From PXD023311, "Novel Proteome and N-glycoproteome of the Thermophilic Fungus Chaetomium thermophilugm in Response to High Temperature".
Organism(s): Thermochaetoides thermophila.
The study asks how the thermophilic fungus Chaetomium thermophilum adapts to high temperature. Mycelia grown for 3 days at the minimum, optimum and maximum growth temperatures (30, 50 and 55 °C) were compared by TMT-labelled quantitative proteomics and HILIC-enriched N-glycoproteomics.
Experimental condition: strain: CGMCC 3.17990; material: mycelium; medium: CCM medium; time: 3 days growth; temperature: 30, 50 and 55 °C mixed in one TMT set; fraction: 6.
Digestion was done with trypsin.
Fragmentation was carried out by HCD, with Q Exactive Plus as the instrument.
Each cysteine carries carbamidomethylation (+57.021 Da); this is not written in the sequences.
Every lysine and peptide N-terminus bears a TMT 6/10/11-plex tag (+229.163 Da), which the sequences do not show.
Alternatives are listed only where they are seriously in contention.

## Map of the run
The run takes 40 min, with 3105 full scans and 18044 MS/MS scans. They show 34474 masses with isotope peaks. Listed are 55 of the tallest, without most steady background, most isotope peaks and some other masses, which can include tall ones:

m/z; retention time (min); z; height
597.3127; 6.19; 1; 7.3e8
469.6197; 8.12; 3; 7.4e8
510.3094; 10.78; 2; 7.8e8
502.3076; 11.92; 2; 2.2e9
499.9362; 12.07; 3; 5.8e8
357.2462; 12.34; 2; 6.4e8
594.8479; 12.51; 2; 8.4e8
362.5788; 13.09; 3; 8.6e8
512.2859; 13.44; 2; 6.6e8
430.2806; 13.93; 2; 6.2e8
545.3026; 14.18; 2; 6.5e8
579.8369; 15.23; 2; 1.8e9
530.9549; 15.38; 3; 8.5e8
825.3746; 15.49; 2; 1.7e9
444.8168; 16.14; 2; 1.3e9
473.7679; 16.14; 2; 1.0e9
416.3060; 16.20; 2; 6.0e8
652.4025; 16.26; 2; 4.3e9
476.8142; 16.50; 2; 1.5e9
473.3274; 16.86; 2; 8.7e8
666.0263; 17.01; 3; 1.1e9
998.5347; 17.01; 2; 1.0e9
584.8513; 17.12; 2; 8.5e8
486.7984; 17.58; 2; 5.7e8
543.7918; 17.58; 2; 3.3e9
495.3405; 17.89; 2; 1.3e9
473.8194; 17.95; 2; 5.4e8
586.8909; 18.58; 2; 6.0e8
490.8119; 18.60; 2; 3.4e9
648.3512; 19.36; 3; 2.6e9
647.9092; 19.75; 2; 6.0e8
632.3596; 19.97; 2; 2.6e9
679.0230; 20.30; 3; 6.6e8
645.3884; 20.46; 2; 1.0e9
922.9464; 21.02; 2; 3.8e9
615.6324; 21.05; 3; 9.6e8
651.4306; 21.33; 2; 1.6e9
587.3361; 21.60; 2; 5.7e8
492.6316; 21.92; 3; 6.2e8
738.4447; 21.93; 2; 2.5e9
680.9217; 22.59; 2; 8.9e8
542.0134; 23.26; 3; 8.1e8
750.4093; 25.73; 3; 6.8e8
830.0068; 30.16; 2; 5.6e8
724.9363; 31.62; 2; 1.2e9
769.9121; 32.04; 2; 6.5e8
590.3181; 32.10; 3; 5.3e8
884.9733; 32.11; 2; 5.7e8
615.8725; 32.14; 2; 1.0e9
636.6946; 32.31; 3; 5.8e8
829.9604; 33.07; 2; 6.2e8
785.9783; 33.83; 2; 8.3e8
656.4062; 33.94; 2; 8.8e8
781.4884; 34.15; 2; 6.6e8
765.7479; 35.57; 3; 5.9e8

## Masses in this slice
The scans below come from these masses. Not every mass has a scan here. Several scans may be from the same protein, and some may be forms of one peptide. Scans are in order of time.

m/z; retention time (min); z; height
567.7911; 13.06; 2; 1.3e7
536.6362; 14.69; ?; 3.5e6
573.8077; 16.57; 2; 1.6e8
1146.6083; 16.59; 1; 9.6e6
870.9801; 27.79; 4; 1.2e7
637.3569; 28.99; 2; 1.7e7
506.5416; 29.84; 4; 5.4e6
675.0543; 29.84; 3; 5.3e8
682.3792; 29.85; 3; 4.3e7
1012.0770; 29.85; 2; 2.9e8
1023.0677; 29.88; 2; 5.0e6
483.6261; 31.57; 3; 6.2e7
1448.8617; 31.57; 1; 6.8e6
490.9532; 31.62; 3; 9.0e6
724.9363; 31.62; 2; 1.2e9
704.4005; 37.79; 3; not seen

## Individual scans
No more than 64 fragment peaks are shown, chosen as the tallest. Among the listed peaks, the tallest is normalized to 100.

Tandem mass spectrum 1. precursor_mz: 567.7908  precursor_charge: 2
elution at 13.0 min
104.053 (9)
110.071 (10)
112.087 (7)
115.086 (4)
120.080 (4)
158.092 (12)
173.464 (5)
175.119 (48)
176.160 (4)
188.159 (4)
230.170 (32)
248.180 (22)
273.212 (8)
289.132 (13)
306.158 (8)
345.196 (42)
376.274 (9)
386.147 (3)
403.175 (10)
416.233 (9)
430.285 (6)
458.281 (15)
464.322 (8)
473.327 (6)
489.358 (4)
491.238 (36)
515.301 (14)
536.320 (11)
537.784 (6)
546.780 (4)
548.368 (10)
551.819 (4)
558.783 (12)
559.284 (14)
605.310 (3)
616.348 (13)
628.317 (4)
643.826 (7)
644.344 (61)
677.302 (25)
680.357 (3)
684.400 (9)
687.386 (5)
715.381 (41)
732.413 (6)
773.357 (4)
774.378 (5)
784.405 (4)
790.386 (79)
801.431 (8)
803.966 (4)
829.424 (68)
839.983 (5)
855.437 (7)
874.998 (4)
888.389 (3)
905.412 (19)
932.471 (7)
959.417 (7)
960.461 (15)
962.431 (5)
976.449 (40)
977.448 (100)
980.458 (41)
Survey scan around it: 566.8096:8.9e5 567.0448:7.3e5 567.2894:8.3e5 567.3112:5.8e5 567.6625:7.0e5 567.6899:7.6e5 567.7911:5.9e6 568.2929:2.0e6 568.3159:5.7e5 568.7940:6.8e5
Fragment annotation: immonium M at 104.053 | immonium R-NH3 at 112.087 | y1-NH3 at 158.092 | y1 at 175.119 | cleaved tag at 230.170 | y2-NH3 at 289.132 | y2 at 306.158 | b1 at 345.196 | y3-NH3 at 403.175 | a2 at 430.285 | b2 at 458.281 | y4 at 491.238 | b3 at 515.301 | parent-H2O++ at 558.783 | parent-H2O++ M+1 at 559.284 | a4 at 616.348 | b4 at 644.344 | y6 at 677.302 | a5 at 687.386 | b5 at 715.381 | y7-NH3 at 773.357 | y7 at 790.386 | a6 at 801.431 | b6 at 829.424 | a7 at 932.471 | b7 at 960.461
Top candidate: DLGEANMR (firm)

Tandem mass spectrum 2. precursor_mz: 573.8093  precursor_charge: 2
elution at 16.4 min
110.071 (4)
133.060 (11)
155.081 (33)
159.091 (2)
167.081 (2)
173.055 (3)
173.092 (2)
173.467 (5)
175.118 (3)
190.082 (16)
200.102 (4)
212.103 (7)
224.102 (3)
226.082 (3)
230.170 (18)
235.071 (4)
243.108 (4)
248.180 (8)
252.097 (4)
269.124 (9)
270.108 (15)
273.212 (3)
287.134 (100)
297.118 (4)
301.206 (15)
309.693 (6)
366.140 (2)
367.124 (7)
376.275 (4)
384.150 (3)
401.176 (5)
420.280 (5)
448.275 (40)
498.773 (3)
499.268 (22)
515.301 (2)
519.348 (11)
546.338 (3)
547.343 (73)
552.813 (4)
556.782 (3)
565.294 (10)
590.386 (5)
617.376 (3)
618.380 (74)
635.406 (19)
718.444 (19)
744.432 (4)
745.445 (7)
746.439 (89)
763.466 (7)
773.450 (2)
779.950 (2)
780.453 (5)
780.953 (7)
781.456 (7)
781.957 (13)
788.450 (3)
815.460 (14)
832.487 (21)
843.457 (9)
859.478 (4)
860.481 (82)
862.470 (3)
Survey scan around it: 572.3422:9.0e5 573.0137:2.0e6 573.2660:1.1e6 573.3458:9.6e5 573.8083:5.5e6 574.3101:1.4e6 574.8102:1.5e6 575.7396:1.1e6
Fragment annotation: y1 at 133.060 | internal-PG at 155.081 | y2-NH3 at 173.055 | y2 at 190.082 | internal-AQ at 200.102 | internal-NP at 212.103 | cleaved tag at 230.170 | internal-QN at 243.108 | y3-H2O at 269.124 | y3-NH3 at 270.108 | a1 at 273.212 | y3 at 287.134 | b1 at 301.206 | y4-NH3 at 384.150 | y4 at 401.176 | a2 at 420.280 | b2 at 448.275 | a3 at 519.348 | b3 at 547.343 | parent-NH3++ at 565.294 | a4 at 590.386 | b4 at 618.380 | a5 at 718.444 | b5 at 746.439 | a6 at 832.487 | b6-NH3 at 843.457 | b6 at 860.481
Top candidate: AFVAQNPGN (firm)

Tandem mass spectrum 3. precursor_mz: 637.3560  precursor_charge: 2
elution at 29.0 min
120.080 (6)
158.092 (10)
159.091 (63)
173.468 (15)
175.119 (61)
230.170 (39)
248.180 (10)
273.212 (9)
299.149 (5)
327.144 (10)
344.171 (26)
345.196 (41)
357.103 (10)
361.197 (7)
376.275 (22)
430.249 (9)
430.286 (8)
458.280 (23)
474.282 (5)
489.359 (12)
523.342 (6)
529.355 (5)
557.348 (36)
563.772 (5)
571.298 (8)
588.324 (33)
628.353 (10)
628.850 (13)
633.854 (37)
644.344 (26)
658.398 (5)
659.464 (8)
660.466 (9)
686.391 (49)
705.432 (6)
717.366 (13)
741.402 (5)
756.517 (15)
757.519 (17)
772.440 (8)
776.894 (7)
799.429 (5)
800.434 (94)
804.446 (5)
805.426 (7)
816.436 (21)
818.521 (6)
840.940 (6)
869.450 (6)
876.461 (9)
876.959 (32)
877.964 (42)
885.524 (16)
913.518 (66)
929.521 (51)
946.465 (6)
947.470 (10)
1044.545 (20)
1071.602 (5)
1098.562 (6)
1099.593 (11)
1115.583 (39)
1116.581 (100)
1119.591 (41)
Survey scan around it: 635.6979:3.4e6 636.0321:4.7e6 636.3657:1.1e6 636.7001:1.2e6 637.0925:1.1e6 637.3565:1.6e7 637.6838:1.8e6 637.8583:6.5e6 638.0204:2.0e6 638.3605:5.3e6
Fragment annotation: y1-NH3 at 158.092 | immonium W at 159.091 | y1 at 175.119 | cleaved tag at 230.170 | y2-NH3 at 344.171 | b1 at 345.196 | y2 at 361.197 | a2 at 430.286 | b2 at 458.280 | y3 at 474.282 | a3 at 529.355 | b3 at 557.348 | y4-NH3 at 571.298 | y4 at 588.324 | parent-H2O++ at 628.353 | parent-NH3++ at 628.850 | a4 at 658.398 | b4 at 686.391 | y5 at 717.366 | a5 at 772.440 | b5 at 800.434 | y6 at 816.436 | a6 at 885.524 | b6 at 913.518 | y7 at 929.521 | a7 at 1071.602 | b7 at 1099.593
Top candidate: DLVENLWR (firm)

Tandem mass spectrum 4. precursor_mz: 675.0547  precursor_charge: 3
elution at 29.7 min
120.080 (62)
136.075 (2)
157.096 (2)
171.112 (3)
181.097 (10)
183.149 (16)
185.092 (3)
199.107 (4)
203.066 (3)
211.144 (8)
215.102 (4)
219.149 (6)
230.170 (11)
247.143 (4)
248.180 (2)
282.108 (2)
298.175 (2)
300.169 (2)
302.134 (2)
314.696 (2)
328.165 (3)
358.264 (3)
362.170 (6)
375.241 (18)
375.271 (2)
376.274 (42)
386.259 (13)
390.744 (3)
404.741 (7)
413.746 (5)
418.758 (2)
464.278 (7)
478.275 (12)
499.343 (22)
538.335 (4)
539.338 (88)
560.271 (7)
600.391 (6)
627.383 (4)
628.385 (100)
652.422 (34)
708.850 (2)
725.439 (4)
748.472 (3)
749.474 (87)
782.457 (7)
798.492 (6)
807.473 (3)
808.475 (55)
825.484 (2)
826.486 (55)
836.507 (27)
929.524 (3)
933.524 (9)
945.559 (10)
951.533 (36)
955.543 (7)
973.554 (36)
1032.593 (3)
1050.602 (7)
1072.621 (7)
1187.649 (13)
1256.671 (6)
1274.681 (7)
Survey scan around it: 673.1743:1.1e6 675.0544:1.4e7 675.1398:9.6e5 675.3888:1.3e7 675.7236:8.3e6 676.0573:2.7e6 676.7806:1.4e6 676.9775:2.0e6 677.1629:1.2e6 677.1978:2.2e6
Fragment annotation: immonium F at 120.080 | immonium Y at 136.075 | internal-SP-CO at 157.096 | internal-PT-CO at 171.112 | internal-PT-H2O at 181.097 | internal-PL-CO at 183.149 | internal-SP at 185.092 | internal-PT at 199.107 | internal-DS at 203.066 | internal-PL at 211.144 | internal-VD at 215.102 | internal-FV-CO at 219.149 | cleaved tag at 230.170 | internal-FV at 247.143 | internal-SPL at 298.175 | internal-VDS at 302.134 | a2 at 358.264 | internal-FVD at 362.170 | y4++ at 375.241 | y1 at 376.274 | b2 at 386.259 | y5++ at 418.758 | b3 at 499.343 | y2 at 539.338 | internal-PTFVD at 560.271 | a4 at 600.391 | b4 at 628.385 | y3 at 652.422 | b5 at 725.439 | y4 at 749.474 | a6 at 798.492 | b6-H2O at 808.475 | b6 at 826.486 | y5 at 836.507 | y6-H2O at 933.524 | a7 at 945.559 | y6 at 951.533 | b7-H2O at 955.543 | b7 at 973.554 | y7-H2O at 1032.593 | y7 at 1050.602 | b8 at 1072.621 | b9 at 1187.649 | b10-H2O at 1256.671 | b10 at 1274.681
Top candidate: GVIEPTFVDSPLYK (firm)

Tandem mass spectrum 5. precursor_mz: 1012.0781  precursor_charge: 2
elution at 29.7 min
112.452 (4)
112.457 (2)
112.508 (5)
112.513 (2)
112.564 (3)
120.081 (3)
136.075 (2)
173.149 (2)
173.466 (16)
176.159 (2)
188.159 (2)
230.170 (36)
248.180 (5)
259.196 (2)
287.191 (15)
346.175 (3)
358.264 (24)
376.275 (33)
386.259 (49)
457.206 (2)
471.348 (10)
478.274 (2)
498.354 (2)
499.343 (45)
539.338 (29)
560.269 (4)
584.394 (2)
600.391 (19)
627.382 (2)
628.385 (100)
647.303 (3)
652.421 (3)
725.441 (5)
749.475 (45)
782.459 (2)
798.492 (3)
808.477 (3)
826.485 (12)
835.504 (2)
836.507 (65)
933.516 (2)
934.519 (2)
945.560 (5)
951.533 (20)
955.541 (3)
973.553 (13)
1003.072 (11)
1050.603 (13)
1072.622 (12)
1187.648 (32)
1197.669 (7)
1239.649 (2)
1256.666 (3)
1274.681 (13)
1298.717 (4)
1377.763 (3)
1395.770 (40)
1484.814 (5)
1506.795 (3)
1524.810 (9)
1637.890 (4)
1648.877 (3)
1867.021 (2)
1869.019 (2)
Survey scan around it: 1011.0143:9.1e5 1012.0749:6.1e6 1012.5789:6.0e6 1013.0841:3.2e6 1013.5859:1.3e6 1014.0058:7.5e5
Same neutral mass as scan 4, in a different charge state and at about the same time. Recurring here: that scan's b10, y1, y2, y3, y4, y5, y6 and y7.
Fragment annotation: immonium F at 120.081 | immonium Y at 136.075 | cleaved tag at 230.170 | a1 at 259.196 | b1 at 287.191 | internal-PTF at 346.175 | a2 at 358.264 | y1 at 376.275 | b2 at 386.259 | a3 at 471.348 | b3 at 499.343 | y2 at 539.338 | internal-PTFVD at 560.269 | a4 at 600.391 | b4 at 628.385 | internal-PTFVDS at 647.303 | y3 at 652.421 | b5 at 725.441 | y4 at 749.475 | a6 at 798.492 | b6-H2O at 808.477 | b6 at 826.485 | y5 at 836.507 | y6-H2O at 933.516 | y6-H2O M+1 at 934.519 | a7 at 945.560 | y6 at 951.533 | b7-H2O at 955.541 | b7 at 973.553 | parent-H2O++ at 1003.072 | y7 at 1050.603 | b8 at 1072.622 | b9 at 1187.648 | y8 at 1197.669 | b10-H2O at 1256.666 | b10 at 1274.681 | y9 at 1298.717 | y10-H2O at 1377.763 | y10 at 1395.770 | b12 at 1484.814 | y11-H2O at 1506.795 | y11 at 1524.810 | y12 at 1637.890
Top candidate: GVIEPTFVDSPLYK (firm)

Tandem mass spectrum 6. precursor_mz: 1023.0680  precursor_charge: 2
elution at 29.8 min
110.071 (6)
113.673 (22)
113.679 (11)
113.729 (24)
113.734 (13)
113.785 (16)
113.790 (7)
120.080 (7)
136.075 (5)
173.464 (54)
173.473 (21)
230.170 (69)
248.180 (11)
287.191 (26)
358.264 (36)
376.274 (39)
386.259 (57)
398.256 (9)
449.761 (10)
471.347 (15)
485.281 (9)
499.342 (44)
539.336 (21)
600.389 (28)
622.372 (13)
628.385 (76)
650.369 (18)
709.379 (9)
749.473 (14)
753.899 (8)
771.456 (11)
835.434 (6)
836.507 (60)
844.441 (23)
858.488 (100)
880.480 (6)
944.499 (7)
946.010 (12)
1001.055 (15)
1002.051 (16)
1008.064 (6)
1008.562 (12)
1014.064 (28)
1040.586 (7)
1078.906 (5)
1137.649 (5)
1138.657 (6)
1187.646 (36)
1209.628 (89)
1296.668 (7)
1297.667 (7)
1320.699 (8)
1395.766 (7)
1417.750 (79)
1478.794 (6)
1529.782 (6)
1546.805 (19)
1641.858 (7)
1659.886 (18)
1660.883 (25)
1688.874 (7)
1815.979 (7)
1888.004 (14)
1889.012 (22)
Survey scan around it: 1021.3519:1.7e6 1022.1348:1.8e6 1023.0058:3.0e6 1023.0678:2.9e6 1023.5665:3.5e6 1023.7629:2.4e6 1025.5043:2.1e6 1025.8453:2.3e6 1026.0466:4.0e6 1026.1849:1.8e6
Compared with scan 4, the neutral mass is about 21.98 Da heavier. Recurring here: scan 4's b2, b3, b4, y1, y2, y4 and y5. Shifted by that mass: scan 4's b9 to 1209.628, b10 to 1296.668.
Fragment annotation: immonium F at 120.080 | immonium Y at 136.075 | cleaved tag at 230.170 | b1 at 287.191 | a2 at 358.264 | y1 at 376.274 | b2 at 386.259 | a3 at 471.347 | b3 at 499.342 | y2 at 539.336 | a4 at 600.389 | b4 at 628.385 | y10++ at 709.379 | y4 at 749.473 | y5 at 836.507 | parent-H2O++ at 1014.064 | b9 at 1209.628 | b10 at 1296.668 | b10 M+1 at 1297.667 | y9 at 1320.699 | y10 at 1417.750 | y11 at 1546.805 | y12-H2O at 1641.858 | y12 at 1659.886 | y12 M+1 at 1660.883
Top candidate: GVIEPTFVDSPLYK, carrying a sodium ion in place of a proton (+21.982 Da) at an undetermined site (good)

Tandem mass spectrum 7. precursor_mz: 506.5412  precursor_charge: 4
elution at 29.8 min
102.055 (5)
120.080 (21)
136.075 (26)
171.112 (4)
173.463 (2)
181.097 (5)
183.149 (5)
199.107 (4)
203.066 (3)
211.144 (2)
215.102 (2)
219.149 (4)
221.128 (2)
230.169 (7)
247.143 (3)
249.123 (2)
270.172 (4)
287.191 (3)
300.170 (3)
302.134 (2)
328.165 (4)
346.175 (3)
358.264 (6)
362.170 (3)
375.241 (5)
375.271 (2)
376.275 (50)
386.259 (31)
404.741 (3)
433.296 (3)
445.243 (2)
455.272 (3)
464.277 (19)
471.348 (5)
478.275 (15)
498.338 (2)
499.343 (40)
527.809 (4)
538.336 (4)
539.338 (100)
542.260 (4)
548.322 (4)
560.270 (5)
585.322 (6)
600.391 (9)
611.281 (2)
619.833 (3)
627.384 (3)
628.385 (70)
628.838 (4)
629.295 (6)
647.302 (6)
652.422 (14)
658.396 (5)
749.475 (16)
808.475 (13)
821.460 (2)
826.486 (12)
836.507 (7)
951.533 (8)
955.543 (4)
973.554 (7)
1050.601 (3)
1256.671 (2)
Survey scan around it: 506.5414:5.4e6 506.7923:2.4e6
Same neutral mass as scan 5, at another charge and at about the same time. The peaks in common include that scan's b7, y1, y2, y3, y4, y5, y6 and y7.
Fragment annotation: immonium E at 102.055 | immonium F at 120.080 | immonium Y at 136.075 | internal-PT-CO at 171.112 | internal-PT-H2O at 181.097 | internal-PL-CO at 183.149 | internal-PT at 199.107 | internal-DS at 203.066 | internal-PL at 211.144 | internal-VD at 215.102 | internal-FV-CO at 219.149 | internal-TF-CO at 221.128 | cleaved tag at 230.169 | internal-FV at 247.143 | internal-TF at 249.123 | y2++ at 270.172 | b1 at 287.191 | internal-VDS at 302.134 | internal-PTF-H2O at 328.165 | internal-PTF at 346.175 | a2 at 358.264 | internal-FVD at 362.170 | y4++ at 375.241 | y1 at 376.275 | b2 at 386.259 | internal-PTFV at 445.243 | a3 at 471.348 | b3 at 499.343 | y2 at 539.338 | internal-PTFVD at 560.270 | a4 at 600.391 | b4 at 628.385 | internal-PTFVDS at 647.302 | y3 at 652.422 | y4 at 749.475 | b6-H2O at 808.475 | b6 at 826.486 | y5 at 836.507 | y6 at 951.533 | b7-H2O at 955.543 | b7 at 973.554 | y7 at 1050.601 | b10-H2O at 1256.671
Top candidate: GVIEPTFVDSPLYK (firm)

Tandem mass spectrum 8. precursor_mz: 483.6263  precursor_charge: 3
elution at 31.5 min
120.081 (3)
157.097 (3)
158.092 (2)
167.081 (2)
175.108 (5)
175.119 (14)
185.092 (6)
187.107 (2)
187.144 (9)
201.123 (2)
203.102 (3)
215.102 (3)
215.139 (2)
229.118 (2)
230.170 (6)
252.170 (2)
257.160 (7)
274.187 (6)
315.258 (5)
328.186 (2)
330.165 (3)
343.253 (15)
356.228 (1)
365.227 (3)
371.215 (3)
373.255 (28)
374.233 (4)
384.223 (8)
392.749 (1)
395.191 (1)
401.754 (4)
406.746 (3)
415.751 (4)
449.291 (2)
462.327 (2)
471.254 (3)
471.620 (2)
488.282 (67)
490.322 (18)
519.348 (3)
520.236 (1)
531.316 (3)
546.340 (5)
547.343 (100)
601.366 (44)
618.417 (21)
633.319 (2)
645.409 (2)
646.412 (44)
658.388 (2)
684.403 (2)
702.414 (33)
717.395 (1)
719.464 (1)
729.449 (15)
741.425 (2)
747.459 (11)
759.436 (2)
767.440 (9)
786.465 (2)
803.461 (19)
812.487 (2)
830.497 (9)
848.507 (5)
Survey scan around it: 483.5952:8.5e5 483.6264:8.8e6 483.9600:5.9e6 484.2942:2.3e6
Fragment annotation: immonium F at 120.081 | internal-GV at 157.097 | y1-NH3 at 158.092 | internal-TT-CO at 175.108 | y1 at 175.119 | internal-TT-H2O at 185.092 | internal-DV-CO at 187.107 | internal-TL-CO at 187.144 | internal-VT at 201.123 | internal-TT at 203.102 | internal-DV at 215.102 | internal-TL at 215.139 | internal-LD at 229.118 | cleaved tag at 230.170 | y2-NH3 at 257.160 | y2 at 274.187 | a1 at 315.258 | internal-LDV at 328.186 | internal-TLD at 330.165 | b1 at 343.253 | y3-NH3 at 356.228 | y3 at 373.255 | a2 at 462.327 | y4-NH3 at 471.254 | y4 at 488.282 | b2 at 490.322 | a3 at 519.348 | b3 at 547.343 | y5 at 601.366 | a4 at 618.417 | b4 at 646.412 | y6-H2O at 684.403 | y6 at 702.414 | a5 at 719.464 | b5-H2O at 729.449 | b5 at 747.459 | y7 at 803.461 | b6-H2O at 830.497 | b6 at 848.507
Top candidate: LFGVTTLDVVR (firm)

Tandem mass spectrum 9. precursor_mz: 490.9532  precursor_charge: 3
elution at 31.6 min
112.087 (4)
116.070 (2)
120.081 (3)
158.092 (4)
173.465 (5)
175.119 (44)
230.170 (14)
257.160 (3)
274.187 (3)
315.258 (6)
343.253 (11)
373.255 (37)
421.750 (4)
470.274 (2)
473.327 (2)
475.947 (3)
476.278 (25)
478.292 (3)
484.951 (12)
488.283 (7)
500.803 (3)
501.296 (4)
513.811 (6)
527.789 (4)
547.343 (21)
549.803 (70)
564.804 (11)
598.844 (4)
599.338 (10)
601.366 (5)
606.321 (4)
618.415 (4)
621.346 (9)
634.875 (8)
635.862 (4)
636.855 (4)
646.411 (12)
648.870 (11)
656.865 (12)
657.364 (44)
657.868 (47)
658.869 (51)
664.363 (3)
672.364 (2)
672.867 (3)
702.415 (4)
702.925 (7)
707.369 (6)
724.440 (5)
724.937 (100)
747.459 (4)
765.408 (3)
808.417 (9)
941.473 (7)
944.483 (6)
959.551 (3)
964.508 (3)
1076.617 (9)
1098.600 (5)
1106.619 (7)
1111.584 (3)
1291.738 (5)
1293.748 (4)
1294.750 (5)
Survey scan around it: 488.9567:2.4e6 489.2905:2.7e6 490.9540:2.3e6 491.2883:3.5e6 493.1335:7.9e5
Fragment annotation: no ion series assigned
Top candidate: no confident match

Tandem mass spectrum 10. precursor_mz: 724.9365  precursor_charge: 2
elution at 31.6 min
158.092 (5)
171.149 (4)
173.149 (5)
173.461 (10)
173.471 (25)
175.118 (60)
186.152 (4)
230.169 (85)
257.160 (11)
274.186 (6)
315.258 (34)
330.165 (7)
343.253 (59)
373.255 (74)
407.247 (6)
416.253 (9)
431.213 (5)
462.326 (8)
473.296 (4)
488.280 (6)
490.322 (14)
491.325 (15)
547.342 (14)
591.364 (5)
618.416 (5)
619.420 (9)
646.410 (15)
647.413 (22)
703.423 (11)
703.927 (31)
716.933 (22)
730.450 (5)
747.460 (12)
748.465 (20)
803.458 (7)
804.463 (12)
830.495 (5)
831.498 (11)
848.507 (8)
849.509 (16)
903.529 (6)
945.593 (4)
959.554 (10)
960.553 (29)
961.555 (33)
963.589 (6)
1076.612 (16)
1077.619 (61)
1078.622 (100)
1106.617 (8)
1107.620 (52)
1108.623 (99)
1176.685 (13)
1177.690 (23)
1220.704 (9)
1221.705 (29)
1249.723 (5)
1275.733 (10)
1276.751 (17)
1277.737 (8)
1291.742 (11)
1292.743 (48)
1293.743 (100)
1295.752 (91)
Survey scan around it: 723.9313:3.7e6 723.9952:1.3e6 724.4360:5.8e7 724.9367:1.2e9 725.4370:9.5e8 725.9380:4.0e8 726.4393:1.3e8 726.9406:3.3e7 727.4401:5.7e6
Same neutral mass as scan 8, at another charge and at about the same time. Shared peaks include scan 8's b4, b5, b6, y1, y2, y3, y4 and y7.
Fragment annotation: y1-NH3 at 158.092 | y1 at 175.118 | cleaved tag at 230.169 | y2-NH3 at 257.160 | y2 at 274.186 | a1 at 315.258 | internal-TLD at 330.165 | b1 at 343.253 | y3 at 373.255 | internal-TTLD at 431.213 | a2 at 462.326 | y4 at 488.280 | b2 at 490.322 | b3 at 547.342 | a4 at 618.416 | b4 at 646.410 | b5 at 747.460 | y7 at 803.458 | b6-H2O at 830.495 | b6 at 848.507 | y9 at 959.554 | b8 at 1076.612 | y10 at 1106.617
Top candidate: LFGVTTLDVVR (firm)

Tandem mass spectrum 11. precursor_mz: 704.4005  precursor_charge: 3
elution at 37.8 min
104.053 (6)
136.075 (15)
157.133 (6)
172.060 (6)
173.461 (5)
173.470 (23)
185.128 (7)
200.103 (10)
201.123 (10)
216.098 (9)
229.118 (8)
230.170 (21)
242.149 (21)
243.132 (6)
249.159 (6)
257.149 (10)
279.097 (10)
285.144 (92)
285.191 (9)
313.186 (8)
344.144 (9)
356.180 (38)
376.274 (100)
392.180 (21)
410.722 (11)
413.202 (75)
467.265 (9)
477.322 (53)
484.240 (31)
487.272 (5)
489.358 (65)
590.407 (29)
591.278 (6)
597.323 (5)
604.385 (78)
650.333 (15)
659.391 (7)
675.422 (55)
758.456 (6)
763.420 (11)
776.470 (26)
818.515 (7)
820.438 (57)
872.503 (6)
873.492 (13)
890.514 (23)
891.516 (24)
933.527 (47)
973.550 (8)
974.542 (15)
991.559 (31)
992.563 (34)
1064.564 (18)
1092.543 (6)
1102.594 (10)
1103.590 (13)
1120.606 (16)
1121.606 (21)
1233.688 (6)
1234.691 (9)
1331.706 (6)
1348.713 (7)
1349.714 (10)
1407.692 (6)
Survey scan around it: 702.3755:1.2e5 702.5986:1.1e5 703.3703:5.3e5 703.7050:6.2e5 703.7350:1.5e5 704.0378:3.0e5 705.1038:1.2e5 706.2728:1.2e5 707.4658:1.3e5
Fragment annotation: immonium M at 104.053 | immonium Y at 136.075 | cleaved tag at 230.170 | internal-IDD at 344.144 | y1 at 376.274 | y2 at 477.322 | b3 at 487.272 | y3 at 590.407 | b4 at 650.333 | b5 at 763.420 | y5 at 818.515 | b6 at 820.438 | b7 at 933.527 | b8 at 1064.564 | b11 at 1407.692
Top candidate: ADAYIGIMIDDLITK via the M+1 peak (firm)

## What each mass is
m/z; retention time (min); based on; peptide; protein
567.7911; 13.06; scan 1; DLGEANMR; Uncharacterized protein (G0SBB5)
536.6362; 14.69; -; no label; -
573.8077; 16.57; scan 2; AFVAQNPGN; Malate dehydrogenase (G0S4Z3)
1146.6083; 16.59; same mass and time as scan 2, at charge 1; AFVAQNPGN; Malate dehydrogenase (G0S4Z3)
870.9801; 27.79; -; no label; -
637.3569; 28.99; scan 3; DLVENLWR; Uncharacterized protein (G0SBB5)
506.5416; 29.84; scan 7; GVIEPTFVDSPLYK; Malate dehydrogenase (G0S4Z3)
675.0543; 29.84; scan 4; GVIEPTFVDSPLYK; Malate dehydrogenase (G0S4Z3)
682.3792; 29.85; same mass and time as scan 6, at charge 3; GVIEPTFVDSPLYK and a sodium ion in place of a proton (+21.982 Da), position not fixed by the fragments; Malate dehydrogenase (G0S4Z3)
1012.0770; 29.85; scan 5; GVIEPTFVDSPLYK; Malate dehydrogenase (G0S4Z3)
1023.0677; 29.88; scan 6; GVIEPTFVDSPLYK + a sodium ion in place of a proton (+21.982 Da) (site open); Malate dehydrogenase (G0S4Z3)
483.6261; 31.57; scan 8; LFGVTTLDVVR; Malate dehydrogenase (G0S4Z3)
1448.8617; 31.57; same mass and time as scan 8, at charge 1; LFGVTTLDVVR; Malate dehydrogenase (G0S4Z3)
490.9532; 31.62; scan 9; no label; -
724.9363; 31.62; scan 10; LFGVTTLDVVR; Malate dehydrogenase (G0S4Z3)
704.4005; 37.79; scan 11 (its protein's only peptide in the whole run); ADAYIGIMIDDLITK via the M+1 peak; tRNA uridine 5-carboxymethylaminomethyl modification enzyme C-terminal subdomain domain-containing protein (G0S501) (rests on one peptide)

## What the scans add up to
- Scans 1 and 3: 2 peptides of Uncharacterized protein (CTHT_0049630, G0SBB5, Chaetomium thermophilum). These scans cover residues 359-366 and 471-478 of its 585 residues.
- Scans 2, 4, 5, 6, 7, 8 and 10: 3 peptides of Malate dehydrogenase (CTHT_0032190, G0S4Z3, Chaetomium thermophilum). These scans cover residues 162-172, 264-277 and 328-336 of its 336 residues.